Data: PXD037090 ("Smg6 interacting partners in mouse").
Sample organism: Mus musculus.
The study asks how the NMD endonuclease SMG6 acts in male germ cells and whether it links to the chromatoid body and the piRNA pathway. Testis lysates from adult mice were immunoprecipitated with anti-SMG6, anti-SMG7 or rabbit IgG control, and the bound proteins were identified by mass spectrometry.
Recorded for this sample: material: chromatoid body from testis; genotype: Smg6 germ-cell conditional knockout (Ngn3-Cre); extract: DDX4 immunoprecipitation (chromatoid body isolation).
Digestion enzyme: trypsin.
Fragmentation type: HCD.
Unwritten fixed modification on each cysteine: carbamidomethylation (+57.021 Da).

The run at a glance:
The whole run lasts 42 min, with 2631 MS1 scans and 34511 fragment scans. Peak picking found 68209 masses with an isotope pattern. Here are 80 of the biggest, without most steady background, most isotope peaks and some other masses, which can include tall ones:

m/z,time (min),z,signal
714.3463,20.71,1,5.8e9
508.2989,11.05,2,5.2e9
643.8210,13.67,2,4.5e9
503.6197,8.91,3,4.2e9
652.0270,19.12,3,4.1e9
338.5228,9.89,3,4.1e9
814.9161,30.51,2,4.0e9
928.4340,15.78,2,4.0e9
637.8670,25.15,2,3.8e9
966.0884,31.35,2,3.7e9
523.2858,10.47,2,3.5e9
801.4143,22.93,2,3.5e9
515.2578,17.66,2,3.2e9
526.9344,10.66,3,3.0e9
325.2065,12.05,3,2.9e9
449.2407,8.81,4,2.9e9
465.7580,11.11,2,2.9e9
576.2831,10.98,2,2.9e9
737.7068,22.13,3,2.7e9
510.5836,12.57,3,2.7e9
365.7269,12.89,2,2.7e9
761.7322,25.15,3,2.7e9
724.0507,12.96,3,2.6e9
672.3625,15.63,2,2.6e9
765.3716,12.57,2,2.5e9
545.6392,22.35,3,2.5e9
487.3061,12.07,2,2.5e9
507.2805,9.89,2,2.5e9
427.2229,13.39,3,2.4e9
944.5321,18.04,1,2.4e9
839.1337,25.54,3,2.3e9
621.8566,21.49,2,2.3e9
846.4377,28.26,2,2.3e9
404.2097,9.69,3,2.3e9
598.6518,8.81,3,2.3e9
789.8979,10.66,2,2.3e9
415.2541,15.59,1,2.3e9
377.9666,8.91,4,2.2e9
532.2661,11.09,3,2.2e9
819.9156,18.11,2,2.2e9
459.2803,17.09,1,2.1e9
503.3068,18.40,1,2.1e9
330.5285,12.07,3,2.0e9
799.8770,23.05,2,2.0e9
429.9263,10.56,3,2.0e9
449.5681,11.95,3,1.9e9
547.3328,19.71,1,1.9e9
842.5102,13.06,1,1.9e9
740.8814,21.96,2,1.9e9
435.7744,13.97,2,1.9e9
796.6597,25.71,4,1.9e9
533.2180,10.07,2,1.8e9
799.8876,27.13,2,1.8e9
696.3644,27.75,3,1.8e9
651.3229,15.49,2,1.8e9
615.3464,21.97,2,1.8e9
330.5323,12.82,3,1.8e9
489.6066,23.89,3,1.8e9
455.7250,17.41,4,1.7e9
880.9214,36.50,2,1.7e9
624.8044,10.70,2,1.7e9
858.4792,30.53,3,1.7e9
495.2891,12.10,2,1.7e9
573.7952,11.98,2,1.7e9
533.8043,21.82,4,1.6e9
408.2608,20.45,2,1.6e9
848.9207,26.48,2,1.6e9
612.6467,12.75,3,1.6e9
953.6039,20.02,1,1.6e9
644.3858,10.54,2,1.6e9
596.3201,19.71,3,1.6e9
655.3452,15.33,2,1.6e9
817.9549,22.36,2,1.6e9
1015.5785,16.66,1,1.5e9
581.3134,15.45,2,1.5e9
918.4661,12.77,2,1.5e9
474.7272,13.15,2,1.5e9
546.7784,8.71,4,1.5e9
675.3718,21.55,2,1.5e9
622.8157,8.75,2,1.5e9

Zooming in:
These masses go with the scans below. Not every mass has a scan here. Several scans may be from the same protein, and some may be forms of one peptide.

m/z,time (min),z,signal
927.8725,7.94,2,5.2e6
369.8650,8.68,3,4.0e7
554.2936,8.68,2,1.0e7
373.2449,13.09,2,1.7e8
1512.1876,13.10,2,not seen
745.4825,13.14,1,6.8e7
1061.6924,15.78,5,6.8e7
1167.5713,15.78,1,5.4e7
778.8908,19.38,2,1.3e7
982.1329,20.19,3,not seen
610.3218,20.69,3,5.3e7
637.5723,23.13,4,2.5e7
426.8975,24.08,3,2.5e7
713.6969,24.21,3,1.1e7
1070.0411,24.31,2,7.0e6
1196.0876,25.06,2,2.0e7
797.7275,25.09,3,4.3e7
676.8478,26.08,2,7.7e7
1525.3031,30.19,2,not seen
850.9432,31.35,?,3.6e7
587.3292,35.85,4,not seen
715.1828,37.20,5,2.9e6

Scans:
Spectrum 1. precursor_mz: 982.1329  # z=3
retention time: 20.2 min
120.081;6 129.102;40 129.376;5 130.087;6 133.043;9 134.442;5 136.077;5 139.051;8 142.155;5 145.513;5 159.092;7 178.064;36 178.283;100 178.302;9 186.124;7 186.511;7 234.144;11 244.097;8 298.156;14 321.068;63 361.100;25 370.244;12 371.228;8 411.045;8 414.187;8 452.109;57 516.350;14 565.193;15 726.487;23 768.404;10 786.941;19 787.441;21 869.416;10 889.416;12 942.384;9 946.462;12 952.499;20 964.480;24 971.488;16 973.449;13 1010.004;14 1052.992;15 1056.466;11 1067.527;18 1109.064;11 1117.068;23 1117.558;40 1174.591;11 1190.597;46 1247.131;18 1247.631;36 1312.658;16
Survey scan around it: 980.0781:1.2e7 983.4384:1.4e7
Sequence: CCMLFVDDMAEPRETPEHPLKQLK
Probability correct: 90%
Alternatives: -
Protein: Cell cycle and apoptosis regulator protein 2 (Ccar2, Q8VDP4)
Labelled peaks: 321.07 (b2), 452.11 (b3), 1190.60 (y20^2), 129.10 (y1-H2O), 1247.63 (y21^2+i), 1117.07 (y19^2), 726.49 (y6), 787.44 (y13^2+i), 952.50 (y16^2), 786.94 (y13^2), 1247.13 (y21^2), 1067.53 (y18^2), 1312.66 (y22^2), 565.19 (b4), 516.35 (y4), 1010.00 (y17^2), 370.24 (y3-H2O), 133.04 (a1), 371.23 (y3-NH3), 130.09 (y1-NH3), 120.08 (F immonium)

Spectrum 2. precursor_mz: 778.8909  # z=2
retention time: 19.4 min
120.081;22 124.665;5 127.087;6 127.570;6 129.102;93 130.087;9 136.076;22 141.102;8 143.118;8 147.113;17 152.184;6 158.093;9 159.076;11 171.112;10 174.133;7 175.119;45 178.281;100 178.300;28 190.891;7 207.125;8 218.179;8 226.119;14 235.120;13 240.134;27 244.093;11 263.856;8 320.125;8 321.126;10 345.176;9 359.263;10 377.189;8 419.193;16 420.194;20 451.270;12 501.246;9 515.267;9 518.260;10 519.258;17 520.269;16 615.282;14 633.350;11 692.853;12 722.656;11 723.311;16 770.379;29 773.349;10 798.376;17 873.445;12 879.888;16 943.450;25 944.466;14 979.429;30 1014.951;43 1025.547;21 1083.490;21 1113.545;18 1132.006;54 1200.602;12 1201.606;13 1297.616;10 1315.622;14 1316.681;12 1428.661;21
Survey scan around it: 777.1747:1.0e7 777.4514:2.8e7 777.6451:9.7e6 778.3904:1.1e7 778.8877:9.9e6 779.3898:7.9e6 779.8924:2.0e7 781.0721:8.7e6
Sequence: KNNSGLSFEELYR
Probability correct: 99%
Alternatives: -
Protein: Cullin-3 (Cul3, Q9JLV5)
Labelled peaks: 175.12 (y1), 770.38 (prec-NH3^2), 943.45 (y7), 136.08 (Y immonium), 120.08 (F immonium), 1428.66 (y12), 420.19 (y6-NH3^2), 1113.55 (y9), 520.27 (y8-NH3^2), 226.12 (b2-NH3), 1201.61 (b11-H2O), 1200.60 (y10), 451.27 (y3), 1297.62 (y11-NH3), 501.25 (b5), 158.09 (y1-NH3), 345.18 (int(SGLS))

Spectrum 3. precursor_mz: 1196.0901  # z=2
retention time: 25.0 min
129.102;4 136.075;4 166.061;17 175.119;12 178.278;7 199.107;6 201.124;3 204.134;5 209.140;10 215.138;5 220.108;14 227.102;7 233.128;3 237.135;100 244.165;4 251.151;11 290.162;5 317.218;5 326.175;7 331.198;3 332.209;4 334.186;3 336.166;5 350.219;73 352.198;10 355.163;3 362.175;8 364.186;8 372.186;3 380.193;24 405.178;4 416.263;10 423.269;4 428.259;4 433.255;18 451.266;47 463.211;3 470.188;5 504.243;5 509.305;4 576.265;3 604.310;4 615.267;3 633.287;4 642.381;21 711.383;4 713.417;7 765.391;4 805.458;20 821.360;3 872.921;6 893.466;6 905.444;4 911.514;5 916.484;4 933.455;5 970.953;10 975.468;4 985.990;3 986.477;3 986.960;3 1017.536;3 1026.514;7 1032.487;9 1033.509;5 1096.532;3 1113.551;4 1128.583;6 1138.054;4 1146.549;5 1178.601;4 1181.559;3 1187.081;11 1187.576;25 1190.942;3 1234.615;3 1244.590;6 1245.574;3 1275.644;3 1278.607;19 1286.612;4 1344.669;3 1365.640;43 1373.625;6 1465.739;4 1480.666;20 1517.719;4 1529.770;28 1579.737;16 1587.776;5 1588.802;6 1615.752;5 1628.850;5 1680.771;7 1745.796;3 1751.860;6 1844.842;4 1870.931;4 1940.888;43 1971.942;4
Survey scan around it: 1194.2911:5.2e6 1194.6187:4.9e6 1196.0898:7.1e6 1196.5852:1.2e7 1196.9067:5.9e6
Sequence: VHLTPYTVDSPTCDFLELQR
Probability correct: 99%
Alternatives: -
Protein: Cell cycle and apoptosis regulator protein 2 (Ccar2, Q8VDP4)
Labelled peaks: 237.14 (b2), 350.22 (b3), 451.27 (b4), 1365.64 (y11), 1940.89 (y16), 1187.58 (prec-NH3^2), 1480.67 (y12), 805.46 (y6), 1278.61 (y10), 433.26 (b4-H2O), 1579.74 (y13), 175.12 (y1), 251.15 (int(HL)), 1187.08 (prec-H2O^2), 970.95 (y16^2), 416.26 (y3), 209.14 (a2), 352.20 (int(HLT)), 364.19 (int(YTV)), 1680.77 (y14), 1026.51 (b9), 199.11 (int(TP)), 1146.55 (y19^2), 215.14 (int(LT)), 911.51 (b8), 1113.55 (b10), 423.27 (a4), 1138.05 (y19-NH3^2), 136.08 (Y immonium), 332.21 (b3-H2O), 711.38 (b6), 201.12 (int(TV)), 1181.56 (y9), 334.19 (int(HLT-H2O)), 576.27 (int(PYTVD))

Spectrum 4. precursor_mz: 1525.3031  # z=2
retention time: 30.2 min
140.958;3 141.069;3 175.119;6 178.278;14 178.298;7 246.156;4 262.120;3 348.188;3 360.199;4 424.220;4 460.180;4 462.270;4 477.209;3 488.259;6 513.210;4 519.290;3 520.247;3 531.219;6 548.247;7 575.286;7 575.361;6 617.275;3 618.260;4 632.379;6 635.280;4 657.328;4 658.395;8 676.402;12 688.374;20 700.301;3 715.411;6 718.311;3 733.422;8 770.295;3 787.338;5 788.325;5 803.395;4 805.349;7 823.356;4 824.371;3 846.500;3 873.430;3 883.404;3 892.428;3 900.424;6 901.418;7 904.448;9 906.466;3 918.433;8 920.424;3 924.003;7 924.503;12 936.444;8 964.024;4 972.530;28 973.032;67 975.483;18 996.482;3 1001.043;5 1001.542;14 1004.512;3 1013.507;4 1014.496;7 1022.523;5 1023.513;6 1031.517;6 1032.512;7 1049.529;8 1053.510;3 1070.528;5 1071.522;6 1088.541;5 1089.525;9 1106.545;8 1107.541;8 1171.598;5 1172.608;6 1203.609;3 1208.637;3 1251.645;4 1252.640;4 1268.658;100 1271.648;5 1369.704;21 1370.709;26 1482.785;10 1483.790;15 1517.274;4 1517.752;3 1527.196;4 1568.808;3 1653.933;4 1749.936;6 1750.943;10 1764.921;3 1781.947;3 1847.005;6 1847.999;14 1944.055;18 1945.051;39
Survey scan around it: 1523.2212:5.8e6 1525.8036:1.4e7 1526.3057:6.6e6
Sequence: NFSGAASTSLLGPPPGLLTPPVATDLSQNAR
Probability correct: 99%
Alternatives: -
Protein: Cell cycle and apoptosis regulator protein 2 (Ccar2, Q8VDP4)
Labelled peaks: 1268.66 (y12), 1945.05 (y19+i), 972.53 (y19^2), 1370.71 (y13+i), 1369.70 (y13), 688.37 (y6), 1944.06 (y19), 975.48 (y9), 1483.79 (y14+i), 924.50 (y18^2+i), 1482.79 (y14), 1750.94 (y17+i), 904.45 (y8), 1089.53 (b12-NH3), 918.43 (b10-H2O), 1107.54 (b12+i), 1106.55 (b12), 1049.53 (b11), 936.44 (b10), 924.00 (y18^2), 1032.51 (b11-NH3), 548.25 (b6), 805.35 (b9-H2O), 575.29 (y5), 175.12 (y1), 1031.52 (b11-H2O), 1847.01 (y18), 488.26 (y4), 1749.94 (y17), 1172.61 (y11+i), 531.22 (b6-NH3), 1171.60 (y11), 1088.54 (b12-H2O), 1001.04 (y20^2), 635.28 (b7), 1252.64 (y12-NH3+i), 246.16 (y2), 823.36 (b9), 803.40 (y7), 1251.65 (y12-NH3), 360.20 (y3), 462.27 (int(PPPGL)), 460.18 (b5-NH3), 618.26 (b7-NH3), 964.02 (y19-NH3^2), 477.21 (b5), 1203.61 (b13), 617.28 (b7-H2O), 718.31 (b8-H2O), 1764.92 (b19-NH3), 1781.95 (b19), 262.12 (b2)

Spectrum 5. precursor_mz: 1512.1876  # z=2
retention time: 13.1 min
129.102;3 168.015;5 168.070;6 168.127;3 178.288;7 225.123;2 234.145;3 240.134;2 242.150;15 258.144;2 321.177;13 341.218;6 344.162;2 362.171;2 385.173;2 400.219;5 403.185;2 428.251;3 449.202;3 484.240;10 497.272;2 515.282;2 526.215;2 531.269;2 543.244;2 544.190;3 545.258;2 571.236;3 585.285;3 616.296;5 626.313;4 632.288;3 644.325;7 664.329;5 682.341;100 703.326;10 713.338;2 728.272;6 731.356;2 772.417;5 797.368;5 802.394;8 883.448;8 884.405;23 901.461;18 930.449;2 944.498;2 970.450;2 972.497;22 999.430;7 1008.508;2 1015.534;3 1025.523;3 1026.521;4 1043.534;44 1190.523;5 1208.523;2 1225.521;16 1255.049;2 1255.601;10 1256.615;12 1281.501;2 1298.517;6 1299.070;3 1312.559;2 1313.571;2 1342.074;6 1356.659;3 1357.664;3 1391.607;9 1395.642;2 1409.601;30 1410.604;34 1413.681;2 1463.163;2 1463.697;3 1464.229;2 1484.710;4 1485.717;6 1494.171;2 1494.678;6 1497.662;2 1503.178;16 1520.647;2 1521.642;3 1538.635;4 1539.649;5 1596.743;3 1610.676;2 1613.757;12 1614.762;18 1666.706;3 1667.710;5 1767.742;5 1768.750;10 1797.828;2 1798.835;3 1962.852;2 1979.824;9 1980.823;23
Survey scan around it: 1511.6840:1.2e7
Sequence: IQVSSEKEAAPDTGAEPSPEDSDPTYSSK picked at isotope +1
Probability correct: 99%
Alternatives: -
Protein: Cell cycle and apoptosis regulator protein 2 (Ccar2, Q8VDP4)
Labelled peaks: 682.34 (y6), 1043.53 (b10), 1410.60 (y13+i), 1409.60 (y13), 1980.82 (y19+i), 884.41 (y8), 972.50 (b9), 1614.76 (b16+i), 901.46 (b8), 1503.18 (prec-NH3^2), 1225.52 (y11), 242.15 (b2), 321.18 (y3), 1613.76 (b16), 1256.62 (b12+i), 1255.60 (b12), 1768.75 (y17+i), 484.24 (y4), 1391.61 (y13-H2O), 1979.82 (y19), 883.45 (b8-H2O), 644.33 (b6), 999.43 (y9), 341.22 (b3), 1485.72 (b15+i), 1767.74 (y17), 664.33 (y6-H2O), 797.37 (y7), 1539.65 (y14+i), 1667.71 (y16+i), 772.42 (b7), 400.22 (int(KEAA)), 626.31 (b6-H2O), 1538.64 (y14), 1026.52 (b10-NH3), 1484.71 (b15), 129.10 (y1-H2O), 571.24 (int(PDTGAE)), 544.19 (int(PEDSD)), 1015.53 (a10), 1798.84 (b18+i), 1025.52 (b10-H2O), 1521.64 (y14-NH3), 1666.71 (y16), 428.25 (b4), 234.15 (y2), 1357.66 (b13+i), 1596.74 (b16-NH3), 449.20 (int(PTYS)), 1356.66 (b13), 585.29 (y5), 1313.57 (y12+i), 944.50 (a9), 1312.56 (y12), 385.17 (int(APDT)), 225.12 (b2-NH3), 403.19 (int(VSSE)), 515.28 (b5), 240.13 (int(AAP)), 497.27 (b5-H2O), 1520.65 (y14-H2O), 1413.68 (b14), 258.14 (int(EK)), 344.16 (int(PTY-H2O)), 1797.83 (b18), 526.22 (int(PSPED)), 362.17 (int(PTY))

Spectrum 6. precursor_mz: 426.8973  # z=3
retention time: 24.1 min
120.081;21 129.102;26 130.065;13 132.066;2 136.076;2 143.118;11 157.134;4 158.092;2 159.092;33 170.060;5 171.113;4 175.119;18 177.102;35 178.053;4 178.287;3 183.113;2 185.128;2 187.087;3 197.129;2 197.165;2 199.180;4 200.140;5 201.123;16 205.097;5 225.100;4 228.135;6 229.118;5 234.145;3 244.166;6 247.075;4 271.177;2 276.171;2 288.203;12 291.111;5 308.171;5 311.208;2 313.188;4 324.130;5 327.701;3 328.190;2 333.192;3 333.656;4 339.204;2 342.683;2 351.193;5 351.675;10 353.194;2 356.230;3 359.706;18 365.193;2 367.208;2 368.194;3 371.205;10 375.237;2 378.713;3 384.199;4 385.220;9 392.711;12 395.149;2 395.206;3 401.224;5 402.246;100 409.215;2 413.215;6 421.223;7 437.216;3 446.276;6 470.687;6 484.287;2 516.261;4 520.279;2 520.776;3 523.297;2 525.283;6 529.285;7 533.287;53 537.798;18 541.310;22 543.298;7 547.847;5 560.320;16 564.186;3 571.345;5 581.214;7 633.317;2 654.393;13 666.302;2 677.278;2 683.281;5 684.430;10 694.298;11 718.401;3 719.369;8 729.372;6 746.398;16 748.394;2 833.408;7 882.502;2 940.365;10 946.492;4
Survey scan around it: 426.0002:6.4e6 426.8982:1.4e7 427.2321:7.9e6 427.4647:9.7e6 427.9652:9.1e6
Sequence: GFKLNWMNLR
Probability correct: 99%
Alternatives: -
Protein: Retinal rod rhodopsin-sensitive cGMP 3',5'-cyclic phosphodiesterase subunit delta (Pde6d, O55057)
Labelled peaks: 402.25 (y3), 533.29 (y4), 177.10 (a2), 159.09 (W immonium), 120.08 (F immonium), 175.12 (y1), 537.80 (y8^2), 746.40 (b6), 560.32 (b5), 288.20 (y2), 351.68 (y5-NH3^2), 385.22 (y3-NH3), 719.37 (y5), 529.29 (y8-NH3^2), 543.30 (b5-NH3), 833.41 (y6), 421.22 (prec-NH3^3), 446.28 (b4), 729.37 (b6-NH3), 228.14 (int(LN)), 205.10 (b2), 200.14 (int(LN-CO)), 946.49 (y7), 516.26 (y4-NH3), 187.09 (b2-H2O), 356.23 (int(KLN)), 718.40 (a6), 333.19 (b3), 271.18 (y2-NH3), 158.09 (y1-NH3), 276.17 (int(FK)), 365.19 (b6-NH3^2)

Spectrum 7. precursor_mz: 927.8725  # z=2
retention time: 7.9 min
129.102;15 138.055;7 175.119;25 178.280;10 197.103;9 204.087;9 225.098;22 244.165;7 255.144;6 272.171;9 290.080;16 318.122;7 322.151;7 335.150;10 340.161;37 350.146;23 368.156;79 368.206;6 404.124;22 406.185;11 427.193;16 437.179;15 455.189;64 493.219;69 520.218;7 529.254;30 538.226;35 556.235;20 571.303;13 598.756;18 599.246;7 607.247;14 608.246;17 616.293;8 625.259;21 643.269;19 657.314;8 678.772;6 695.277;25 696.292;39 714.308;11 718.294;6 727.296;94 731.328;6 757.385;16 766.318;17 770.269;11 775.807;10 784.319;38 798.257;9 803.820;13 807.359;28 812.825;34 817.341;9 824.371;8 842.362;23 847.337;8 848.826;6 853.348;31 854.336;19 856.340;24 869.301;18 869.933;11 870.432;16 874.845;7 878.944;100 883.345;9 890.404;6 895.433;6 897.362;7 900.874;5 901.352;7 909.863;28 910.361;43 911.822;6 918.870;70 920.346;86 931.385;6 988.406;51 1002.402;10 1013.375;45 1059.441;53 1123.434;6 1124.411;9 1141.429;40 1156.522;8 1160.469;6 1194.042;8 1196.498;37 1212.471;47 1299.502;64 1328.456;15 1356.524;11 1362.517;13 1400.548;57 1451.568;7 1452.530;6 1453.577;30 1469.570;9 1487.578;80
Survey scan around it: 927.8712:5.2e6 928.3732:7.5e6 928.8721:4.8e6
Sequence: [+42.0106]-TSHSTSAQCSASDSACR
Probability correct: 99%
Alternatives: -
Protein: Protein Mdm4 (Mdm4, O35618)
Labelled peaks: 1487.58 (y14), 368.16 (b3), 918.87 (prec-H2O^2), 493.22 (y4), 455.19 (b4), 1299.50 (y12), 1400.55 (y13), 1212.47 (y11), 1013.38 (y9), 1141.43 (y10), 696.29 (b7-H2O), 340.16 (a3), 538.23 (b5-H2O), 812.83 (y15^2), 853.35 (y8), 175.12 (y1), 695.28 (y6), 856.34 (y16^2), 842.36 (b8), 350.15 (b3-H2O), 225.10 (int(SH)), 625.26 (b6-H2O), 556.24 (b5), 643.27 (b6), 766.32 (y7), 608.25 (y5), 427.19 (a4), 437.18 (b4-H2O), 803.82 (y15-H2O^2), 1362.52 (b13), 406.19 (y3), 714.31 (b7), 335.15 (y2), 1002.40 (b9), 197.10 (int(SH-CO)), 1469.57 (y14-H2O), 1124.41 (y10-NH3), 847.34 (y16-H2O^2), 318.12 (y2-NH3), 1160.47 (b11), 1123.43 (y10-H2O)

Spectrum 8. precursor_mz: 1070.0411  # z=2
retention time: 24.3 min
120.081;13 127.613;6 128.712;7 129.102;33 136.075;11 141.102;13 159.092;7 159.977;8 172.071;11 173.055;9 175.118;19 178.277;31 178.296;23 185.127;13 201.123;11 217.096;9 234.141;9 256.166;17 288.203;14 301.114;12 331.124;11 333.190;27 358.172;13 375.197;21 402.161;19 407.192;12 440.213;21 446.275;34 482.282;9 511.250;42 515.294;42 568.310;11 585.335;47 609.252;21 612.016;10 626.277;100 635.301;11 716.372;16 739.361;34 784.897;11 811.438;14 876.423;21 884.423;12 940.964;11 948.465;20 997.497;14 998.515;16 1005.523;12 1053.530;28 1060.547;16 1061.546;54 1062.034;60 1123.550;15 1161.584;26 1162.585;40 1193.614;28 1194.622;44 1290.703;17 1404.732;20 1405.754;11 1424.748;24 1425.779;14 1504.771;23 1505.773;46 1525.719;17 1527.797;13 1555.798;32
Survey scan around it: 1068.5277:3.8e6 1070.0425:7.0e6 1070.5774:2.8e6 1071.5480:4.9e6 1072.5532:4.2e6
Sequence: FSATEVTNKTLAAEMQELR
Probability correct: 90%
Alternatives: -
Protein: Cell cycle and apoptosis regulator protein 2 (Ccar2, Q8VDP4)
Labelled peaks: 1161.58 (y10), 1504.77 (y13), 876.42 (y7), 175.12 (y1), 1060.55 (y9), 288.20 (y2), 120.08 (F immonium), 407.19 (b4), 635.30 (b6), 217.10 (b2-H2O)

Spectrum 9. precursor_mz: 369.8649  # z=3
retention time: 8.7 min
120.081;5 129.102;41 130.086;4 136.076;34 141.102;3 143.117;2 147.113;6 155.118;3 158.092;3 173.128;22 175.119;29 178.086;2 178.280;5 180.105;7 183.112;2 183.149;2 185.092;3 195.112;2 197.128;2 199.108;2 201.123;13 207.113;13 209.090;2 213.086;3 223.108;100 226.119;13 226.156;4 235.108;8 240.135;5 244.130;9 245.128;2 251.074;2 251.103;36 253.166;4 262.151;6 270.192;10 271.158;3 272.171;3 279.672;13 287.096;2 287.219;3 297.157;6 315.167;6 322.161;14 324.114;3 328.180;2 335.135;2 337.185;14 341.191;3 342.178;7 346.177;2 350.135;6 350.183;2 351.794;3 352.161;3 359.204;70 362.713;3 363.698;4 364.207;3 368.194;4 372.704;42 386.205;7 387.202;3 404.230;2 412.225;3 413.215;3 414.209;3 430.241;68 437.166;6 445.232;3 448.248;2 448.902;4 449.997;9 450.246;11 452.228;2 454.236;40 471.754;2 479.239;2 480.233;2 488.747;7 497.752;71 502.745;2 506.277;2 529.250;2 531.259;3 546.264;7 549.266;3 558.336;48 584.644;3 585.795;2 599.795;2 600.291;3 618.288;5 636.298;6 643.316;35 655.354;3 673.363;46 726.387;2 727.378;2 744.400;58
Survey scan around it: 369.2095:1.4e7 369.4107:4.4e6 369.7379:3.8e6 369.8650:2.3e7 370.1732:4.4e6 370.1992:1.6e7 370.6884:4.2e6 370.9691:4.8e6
Sequence: ISYADKAPSR
Probability correct: 99%
Alternatives: -
Protein: Structural maintenance of chromosomes protein 5 (Smc5, Q8CG46)
Labelled peaks: 223.11 (int(SY-CO)), 497.75 (y9^2), 359.20 (y3), 430.24 (y4), 744.40 (y7), 558.34 (y5), 673.36 (y6), 372.70 (y7^2), 454.24 (y8^2), 251.10 (int(SY)), 136.08 (Y immonium), 175.12 (y1), 173.13 (a2), 337.19 (y6^2), 207.11 (y4-NH3^2), 201.12 (b2), 279.67 (y5^2), 244.13 (int(DK)), 235.11 (int(YA)), 342.18 (y3-NH3), 180.11 (y3^2), 488.75 (y9-H2O^2), 386.21 (int(ADKA)), 315.17 (int(ADK)), 350.14 (int(YAD)), 437.17 (int(SYAD)), 262.15 (y2), 363.70 (y7-H2O^2), 413.22 (y4-NH3), 341.19 (y3-H2O), 185.09 (int(PS)), 158.09 (y1-NH3), 271.16 (y5-NH3^2), 655.35 (y6-H2O), 445.23 (y8-H2O^2), 183.11 (b2-H2O), 726.39 (y7-H2O), 727.38 (y7-NH3), 346.18 (b3-H2O), 328.18 (y6-H2O^2)

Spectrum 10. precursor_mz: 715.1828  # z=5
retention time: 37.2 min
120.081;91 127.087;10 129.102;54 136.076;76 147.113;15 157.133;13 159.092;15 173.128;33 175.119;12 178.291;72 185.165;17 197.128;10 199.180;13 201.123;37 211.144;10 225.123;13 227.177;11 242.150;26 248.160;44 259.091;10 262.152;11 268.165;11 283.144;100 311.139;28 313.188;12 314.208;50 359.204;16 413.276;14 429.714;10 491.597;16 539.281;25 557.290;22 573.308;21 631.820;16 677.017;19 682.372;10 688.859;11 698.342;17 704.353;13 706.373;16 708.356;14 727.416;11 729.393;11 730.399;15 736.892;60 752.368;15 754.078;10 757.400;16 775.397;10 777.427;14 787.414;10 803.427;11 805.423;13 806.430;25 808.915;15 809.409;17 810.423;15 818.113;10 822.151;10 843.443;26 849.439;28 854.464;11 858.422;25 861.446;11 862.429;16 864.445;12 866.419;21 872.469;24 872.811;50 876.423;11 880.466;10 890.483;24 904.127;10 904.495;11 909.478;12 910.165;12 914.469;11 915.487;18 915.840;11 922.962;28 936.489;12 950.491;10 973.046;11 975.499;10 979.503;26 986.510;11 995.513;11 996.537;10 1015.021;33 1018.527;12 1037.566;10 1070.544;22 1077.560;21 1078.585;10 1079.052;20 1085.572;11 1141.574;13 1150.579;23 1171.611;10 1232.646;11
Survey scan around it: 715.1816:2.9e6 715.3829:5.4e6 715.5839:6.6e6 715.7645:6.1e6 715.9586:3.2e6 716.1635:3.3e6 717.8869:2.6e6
Sequence: SLLVPSDFLSVHLSWLSAFPLGQPFSLHHPSR
Probability correct: 90%
Alternatives: -
Protein: Cell cycle and apoptosis regulator protein 2 (Ccar2, Q8VDP4)
Labelled peaks: 120.08 (F immonium), 736.89 (y13^2), 314.21 (b3), 201.12 (b2), 173.13 (a2), 539.28 (y9^2), 1077.56 (y9), 491.60 (y13^3), 631.82 (y11^2), 359.20 (y3), 810.42 (y14^2), 159.09 (W immonium), 413.28 (b4), 805.42 (y21^3), 175.12 (y1), 262.15 (y2), 268.17 (int(PLG))

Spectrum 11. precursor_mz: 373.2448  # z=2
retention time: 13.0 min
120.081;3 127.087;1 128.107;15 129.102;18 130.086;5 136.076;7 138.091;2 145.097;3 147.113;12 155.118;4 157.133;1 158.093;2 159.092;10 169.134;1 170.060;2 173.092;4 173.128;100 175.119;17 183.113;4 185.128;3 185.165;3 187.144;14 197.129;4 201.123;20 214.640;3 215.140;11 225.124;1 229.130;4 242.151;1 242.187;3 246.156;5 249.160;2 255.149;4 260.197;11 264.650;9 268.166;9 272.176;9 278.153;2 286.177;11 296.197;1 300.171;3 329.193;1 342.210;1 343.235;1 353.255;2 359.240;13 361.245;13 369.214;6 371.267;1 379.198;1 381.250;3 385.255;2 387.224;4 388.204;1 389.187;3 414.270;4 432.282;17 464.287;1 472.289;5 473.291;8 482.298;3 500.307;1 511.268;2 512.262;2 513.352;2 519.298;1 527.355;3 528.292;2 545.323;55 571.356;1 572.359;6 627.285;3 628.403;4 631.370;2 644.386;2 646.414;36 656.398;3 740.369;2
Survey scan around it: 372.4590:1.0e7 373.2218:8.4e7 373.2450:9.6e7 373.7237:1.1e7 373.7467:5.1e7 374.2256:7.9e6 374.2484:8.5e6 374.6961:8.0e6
Sequence: VTLATLK
Probability correct: 95%
Alternatives: -
Protein: Nucleophosmin (Npm1, Q61937)
Labelled peaks: 173.13 (a2), 646.41 (y6), 201.12 (b2), 129.10 (y1-H2O), 432.28 (y4), 187.14 (int(TL-CO)), 361.25 (y3), 147.11 (y1), 260.20 (y2), 286.18 (int(TLA)), 215.14 (int(TL)), 268.17 (int(TLA-H2O)), 130.09 (y1-NH3), 628.40 (y6-H2O), 173.09 (int(AT)), 414.27 (y4-H2O), 197.13 (int(TL-H2O)), 183.11 (b2-H2O), 387.22 (int(TLAT)), 185.13 (int(LA)), 527.36 (y5-H2O), 242.19 (y2-H2O), 145.10 (int(AT-CO)), 157.13 (int(LA-CO)), 296.20 (b3-H2O), 343.24 (y3-H2O)

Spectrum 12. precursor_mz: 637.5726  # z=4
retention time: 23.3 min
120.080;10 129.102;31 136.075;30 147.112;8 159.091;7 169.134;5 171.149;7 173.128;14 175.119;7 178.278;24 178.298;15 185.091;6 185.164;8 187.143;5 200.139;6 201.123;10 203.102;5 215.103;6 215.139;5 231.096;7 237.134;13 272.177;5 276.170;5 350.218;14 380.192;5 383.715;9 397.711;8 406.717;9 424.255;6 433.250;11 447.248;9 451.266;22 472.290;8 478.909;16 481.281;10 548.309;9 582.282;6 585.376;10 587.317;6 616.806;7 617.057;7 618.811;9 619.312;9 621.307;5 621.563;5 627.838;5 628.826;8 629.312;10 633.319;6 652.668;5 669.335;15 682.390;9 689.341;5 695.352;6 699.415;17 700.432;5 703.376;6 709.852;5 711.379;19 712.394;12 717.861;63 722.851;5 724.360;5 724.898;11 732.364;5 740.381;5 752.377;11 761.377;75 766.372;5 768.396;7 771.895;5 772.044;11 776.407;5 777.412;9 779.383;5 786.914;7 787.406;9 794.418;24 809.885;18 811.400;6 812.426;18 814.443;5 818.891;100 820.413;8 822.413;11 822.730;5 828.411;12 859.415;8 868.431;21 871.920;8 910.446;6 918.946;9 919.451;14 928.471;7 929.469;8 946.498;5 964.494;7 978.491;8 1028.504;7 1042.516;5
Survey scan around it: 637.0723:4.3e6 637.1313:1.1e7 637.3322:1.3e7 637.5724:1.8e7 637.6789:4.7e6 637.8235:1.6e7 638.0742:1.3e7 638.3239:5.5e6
Compared with scan 3, this peptide measures about 156.10 Da heavier. Recurring here: scan 3's b2, b3, b4, b6 and y1.
Sequence: VHLTPYTVDSPTCDFLELQRR
Probability correct: 99%
Alternatives: -
Protein: Cell cycle and apoptosis regulator protein 2 (Ccar2, Q8VDP4)
Labelled peaks: 818.89 (y13^2), 761.38 (y12^2), 717.86 (y11^2), 136.08 (Y immonium), 794.42 (b7-H2O), 451.27 (b4), 868.43 (y14^2), 711.38 (b6), 809.89 (y13-H2O^2), 812.43 (b7), 478.91 (y11^3), 669.34 (y10^2), 919.45 (y15^2+i), 173.13 (int(TV-CO)), 350.22 (b3), 237.13 (b2), 752.38 (y12-H2O^2), 433.25 (b4-H2O), 201.12 (int(TV)), 120.08 (F immonium), 481.28 (y7^2), 619.31 (y9^2+i), 406.72 (b7^2), 918.95 (y15^2), 447.25 (b8-H2O^2), 618.81 (y9^2), 859.42 (y14-H2O^2), 397.71 (b7-H2O^2), 175.12 (y1), 215.10 (int(VD)), 185.09 (int(SP)), 633.32 (prec-NH3^4), 215.14 (int(LT)), 187.14 (int(LT-CO))

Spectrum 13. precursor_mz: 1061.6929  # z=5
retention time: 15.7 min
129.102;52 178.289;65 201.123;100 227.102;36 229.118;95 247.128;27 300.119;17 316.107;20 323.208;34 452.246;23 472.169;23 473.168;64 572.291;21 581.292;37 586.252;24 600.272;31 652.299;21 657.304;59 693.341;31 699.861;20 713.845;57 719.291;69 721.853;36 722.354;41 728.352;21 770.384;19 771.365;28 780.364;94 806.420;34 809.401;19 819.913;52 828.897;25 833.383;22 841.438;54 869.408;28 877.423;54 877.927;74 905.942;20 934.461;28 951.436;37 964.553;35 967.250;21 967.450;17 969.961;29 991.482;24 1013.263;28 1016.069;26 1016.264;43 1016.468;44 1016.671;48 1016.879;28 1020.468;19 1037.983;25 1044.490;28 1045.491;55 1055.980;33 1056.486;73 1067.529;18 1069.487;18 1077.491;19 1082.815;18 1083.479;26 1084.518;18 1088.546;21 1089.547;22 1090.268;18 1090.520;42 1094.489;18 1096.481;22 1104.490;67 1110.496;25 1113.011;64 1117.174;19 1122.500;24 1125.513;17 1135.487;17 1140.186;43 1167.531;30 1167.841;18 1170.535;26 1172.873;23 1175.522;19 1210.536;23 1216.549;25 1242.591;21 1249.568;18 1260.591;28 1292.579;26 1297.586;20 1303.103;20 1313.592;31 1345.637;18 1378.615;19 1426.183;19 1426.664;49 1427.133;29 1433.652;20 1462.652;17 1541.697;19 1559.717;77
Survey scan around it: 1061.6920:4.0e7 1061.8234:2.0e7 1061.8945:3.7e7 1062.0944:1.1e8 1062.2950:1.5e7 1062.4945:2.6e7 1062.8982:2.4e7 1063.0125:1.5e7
Sequence: unknown

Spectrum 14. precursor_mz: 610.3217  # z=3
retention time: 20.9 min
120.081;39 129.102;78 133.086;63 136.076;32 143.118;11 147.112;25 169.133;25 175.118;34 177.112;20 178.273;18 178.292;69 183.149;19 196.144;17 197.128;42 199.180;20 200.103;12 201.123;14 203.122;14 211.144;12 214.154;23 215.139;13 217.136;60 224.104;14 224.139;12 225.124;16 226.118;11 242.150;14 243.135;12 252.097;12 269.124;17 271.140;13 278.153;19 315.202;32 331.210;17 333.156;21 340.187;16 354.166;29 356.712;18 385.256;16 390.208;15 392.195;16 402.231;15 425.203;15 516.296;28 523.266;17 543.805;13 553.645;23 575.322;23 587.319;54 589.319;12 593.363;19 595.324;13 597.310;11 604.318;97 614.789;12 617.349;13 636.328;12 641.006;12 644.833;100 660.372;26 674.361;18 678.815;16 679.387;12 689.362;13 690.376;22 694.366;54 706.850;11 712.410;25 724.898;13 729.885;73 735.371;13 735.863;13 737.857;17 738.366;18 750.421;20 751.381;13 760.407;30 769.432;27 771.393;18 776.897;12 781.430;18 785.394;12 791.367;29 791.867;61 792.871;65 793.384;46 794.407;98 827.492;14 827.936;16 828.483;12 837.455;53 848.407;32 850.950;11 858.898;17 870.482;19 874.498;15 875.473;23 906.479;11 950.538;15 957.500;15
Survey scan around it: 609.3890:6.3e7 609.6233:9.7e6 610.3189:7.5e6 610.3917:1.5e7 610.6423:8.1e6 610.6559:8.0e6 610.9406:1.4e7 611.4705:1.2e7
Sequence: QLEAVDSGLAALRDTNR
Probability correct: 99%
Alternatives: -
Protein: Structural maintenance of chromosomes protein 5 (Smc5, Q8CG46)
Labelled peaks: 644.83 (y12^2), 794.41 (y15^2), 604.32 (prec-H2O^3), 729.89 (y14^2), 694.37 (y13^2), 587.32 (y11^2), 175.12 (y1), 354.17 (b3-NH3), 214.15 (a2), 225.12 (b2-NH3), 390.21 (y3), 425.20 (b4-NH3), 242.15 (b2), 543.81 (y10^2), 785.39 (y15-H2O^2), 224.14 (b2-H2O), 636.33 (y12-NH3^2), 850.95 (y16^2)

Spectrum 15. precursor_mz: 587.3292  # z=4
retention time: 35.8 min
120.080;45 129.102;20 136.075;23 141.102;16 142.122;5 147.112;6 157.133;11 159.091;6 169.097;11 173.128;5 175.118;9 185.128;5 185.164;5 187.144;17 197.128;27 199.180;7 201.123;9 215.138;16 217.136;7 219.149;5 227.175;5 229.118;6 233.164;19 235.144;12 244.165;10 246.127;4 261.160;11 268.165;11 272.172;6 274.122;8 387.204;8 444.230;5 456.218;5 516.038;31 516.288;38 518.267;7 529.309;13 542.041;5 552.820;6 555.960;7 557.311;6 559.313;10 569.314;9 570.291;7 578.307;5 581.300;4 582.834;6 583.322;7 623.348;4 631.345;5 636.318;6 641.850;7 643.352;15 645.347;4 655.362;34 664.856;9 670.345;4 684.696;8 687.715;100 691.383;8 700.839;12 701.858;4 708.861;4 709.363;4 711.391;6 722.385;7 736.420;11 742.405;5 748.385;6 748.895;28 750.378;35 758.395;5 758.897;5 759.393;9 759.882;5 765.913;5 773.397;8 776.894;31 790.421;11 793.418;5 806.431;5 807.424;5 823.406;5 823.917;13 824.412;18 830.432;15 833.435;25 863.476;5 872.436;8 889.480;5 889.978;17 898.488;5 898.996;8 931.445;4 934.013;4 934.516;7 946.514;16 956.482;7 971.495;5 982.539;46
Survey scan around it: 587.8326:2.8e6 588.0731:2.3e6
Sequence: LTAPPAALLCHLDEALRPLFK
Probability correct: 70%
Alternatives: something unlisted (prob. 30%)
Protein: Non-homologous end-joining factor 1 (Nhej1, Q3KNJ2), if the peptide is right
Labelled peaks: 687.72 (y18^3), 982.54 (y17^2), 120.08 (F immonium), 516.29 (y18^4+i), 655.36 (y17^3), 516.04 (y18^4), 197.13 (b2-H2O), 129.10 (y1-H2O), 187.14 (a2), 889.98 (y15-NH3^2), 215.14 (b2), 268.17 (b3-H2O), 899.00 (y15^2+i), 387.20 (int(LLC)), 934.52 (y16^2+i), 147.11 (y1), 711.39 (y19^3), 898.49 (y15^2), 806.43 (y13^2), 934.01 (y16^2)

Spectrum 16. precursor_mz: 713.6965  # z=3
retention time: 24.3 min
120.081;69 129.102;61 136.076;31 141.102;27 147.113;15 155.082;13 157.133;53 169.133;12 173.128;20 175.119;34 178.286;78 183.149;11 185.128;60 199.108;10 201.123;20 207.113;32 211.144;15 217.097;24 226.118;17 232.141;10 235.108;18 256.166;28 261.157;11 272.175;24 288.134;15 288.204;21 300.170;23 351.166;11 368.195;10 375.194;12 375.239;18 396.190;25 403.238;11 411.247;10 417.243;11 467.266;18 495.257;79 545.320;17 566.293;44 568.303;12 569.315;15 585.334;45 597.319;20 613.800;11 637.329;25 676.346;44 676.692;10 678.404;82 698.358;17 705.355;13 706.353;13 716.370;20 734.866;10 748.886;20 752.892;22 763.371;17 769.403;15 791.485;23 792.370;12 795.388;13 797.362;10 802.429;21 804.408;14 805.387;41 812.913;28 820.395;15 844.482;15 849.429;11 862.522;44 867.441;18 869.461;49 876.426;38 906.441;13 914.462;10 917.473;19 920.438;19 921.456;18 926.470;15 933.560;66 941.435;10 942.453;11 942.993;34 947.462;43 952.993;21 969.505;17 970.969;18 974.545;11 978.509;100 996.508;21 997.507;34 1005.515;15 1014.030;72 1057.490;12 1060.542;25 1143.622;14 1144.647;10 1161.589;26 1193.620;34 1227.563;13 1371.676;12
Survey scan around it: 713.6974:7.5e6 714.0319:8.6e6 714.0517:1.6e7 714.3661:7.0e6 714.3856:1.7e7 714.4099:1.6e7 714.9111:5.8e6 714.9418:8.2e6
The same neutral mass as scan 8, at another charge and at about the same time. Recurring here: that scan's y1, y2, y7, y9 and y10.
Sequence: FSATEVTNKTLAAEMQELR
Probability correct: 99%
Alternatives: -
Protein: Cell cycle and apoptosis regulator protein 2 (Ccar2, Q8VDP4)
Labelled peaks: 120.08 (F immonium), 676.35 (y5), 947.46 (y8), 805.39 (y6), 876.43 (y7), 175.12 (y1), 207.11 (a2), 256.17 (int(LAA)), 1161.59 (y10), 1060.54 (y9), 217.10 (b2-H2O), 752.89 (y13^2), 288.20 (y2), 952.99 (y17^2), 996.51 (y18^2), 802.43 (y14^2), 917.47 (y16^2), 235.11 (b2), 288.13 (b3-H2O), 417.24 (y3)

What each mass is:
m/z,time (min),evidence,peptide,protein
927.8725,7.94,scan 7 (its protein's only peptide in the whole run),[+42.0106]-TSHSTSAQCSASDSACR,Mdm4 (rests on one peptide)
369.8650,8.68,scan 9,ISYADKAPSR,Smc5
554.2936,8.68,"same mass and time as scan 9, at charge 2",ISYADKAPSR,Smc5
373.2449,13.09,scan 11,VTLATLK,Npm1
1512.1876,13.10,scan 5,IQVSSEKEAAPDTGAEPSPEDSDPTYSSK picked at isotope +1,Ccar2
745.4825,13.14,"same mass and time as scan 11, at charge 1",VTLATLK,Npm1
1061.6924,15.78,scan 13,unknown,-
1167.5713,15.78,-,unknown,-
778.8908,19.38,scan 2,KNNSGLSFEELYR,Cul3
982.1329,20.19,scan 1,CCMLFVDDMAEPRETPEHPLKQLK,Ccar2
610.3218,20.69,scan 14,QLEAVDSGLAALRDTNR,Smc5
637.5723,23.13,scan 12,VHLTPYTVDSPTCDFLELQRR,Ccar2
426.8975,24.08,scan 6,GFKLNWMNLR,Pde6d
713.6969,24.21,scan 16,FSATEVTNKTLAAEMQELR,Ccar2
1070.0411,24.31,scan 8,FSATEVTNKTLAAEMQELR,Ccar2
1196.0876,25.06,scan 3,VHLTPYTVDSPTCDFLELQR,Ccar2
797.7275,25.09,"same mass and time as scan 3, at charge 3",VHLTPYTVDSPTCDFLELQR,Ccar2
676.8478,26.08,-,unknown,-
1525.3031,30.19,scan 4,NFSGAASTSLLGPPPGLLTPPVATDLSQNAR,Ccar2
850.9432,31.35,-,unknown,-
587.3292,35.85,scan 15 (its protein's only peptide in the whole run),LTAPPAALLCHLDEALRPLFK (uncertain),"Nhej1, if the peptide is right (rests on one peptide)"
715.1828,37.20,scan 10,SLLVPSDFLSVHLSWLSAFPLGQPFSLHHPSR,Ccar2

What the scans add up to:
- Scans 1, 3, 4, 5, 8, 10, 12 and 16: 7 peptides of Cell cycle and apoptosis regulator protein 2 (Ccar2, Q8VDP4). These scans cover residues 17-47, 226-246, 249-309, 324-347 and 846-864 of its 922 residues.
- Scans 9 and 14: 2 peptides of Structural maintenance of chromosomes protein 5 (Smc5, Q8CG46). These scans cover residues 543-552 and 665-681 of its 1101 residues.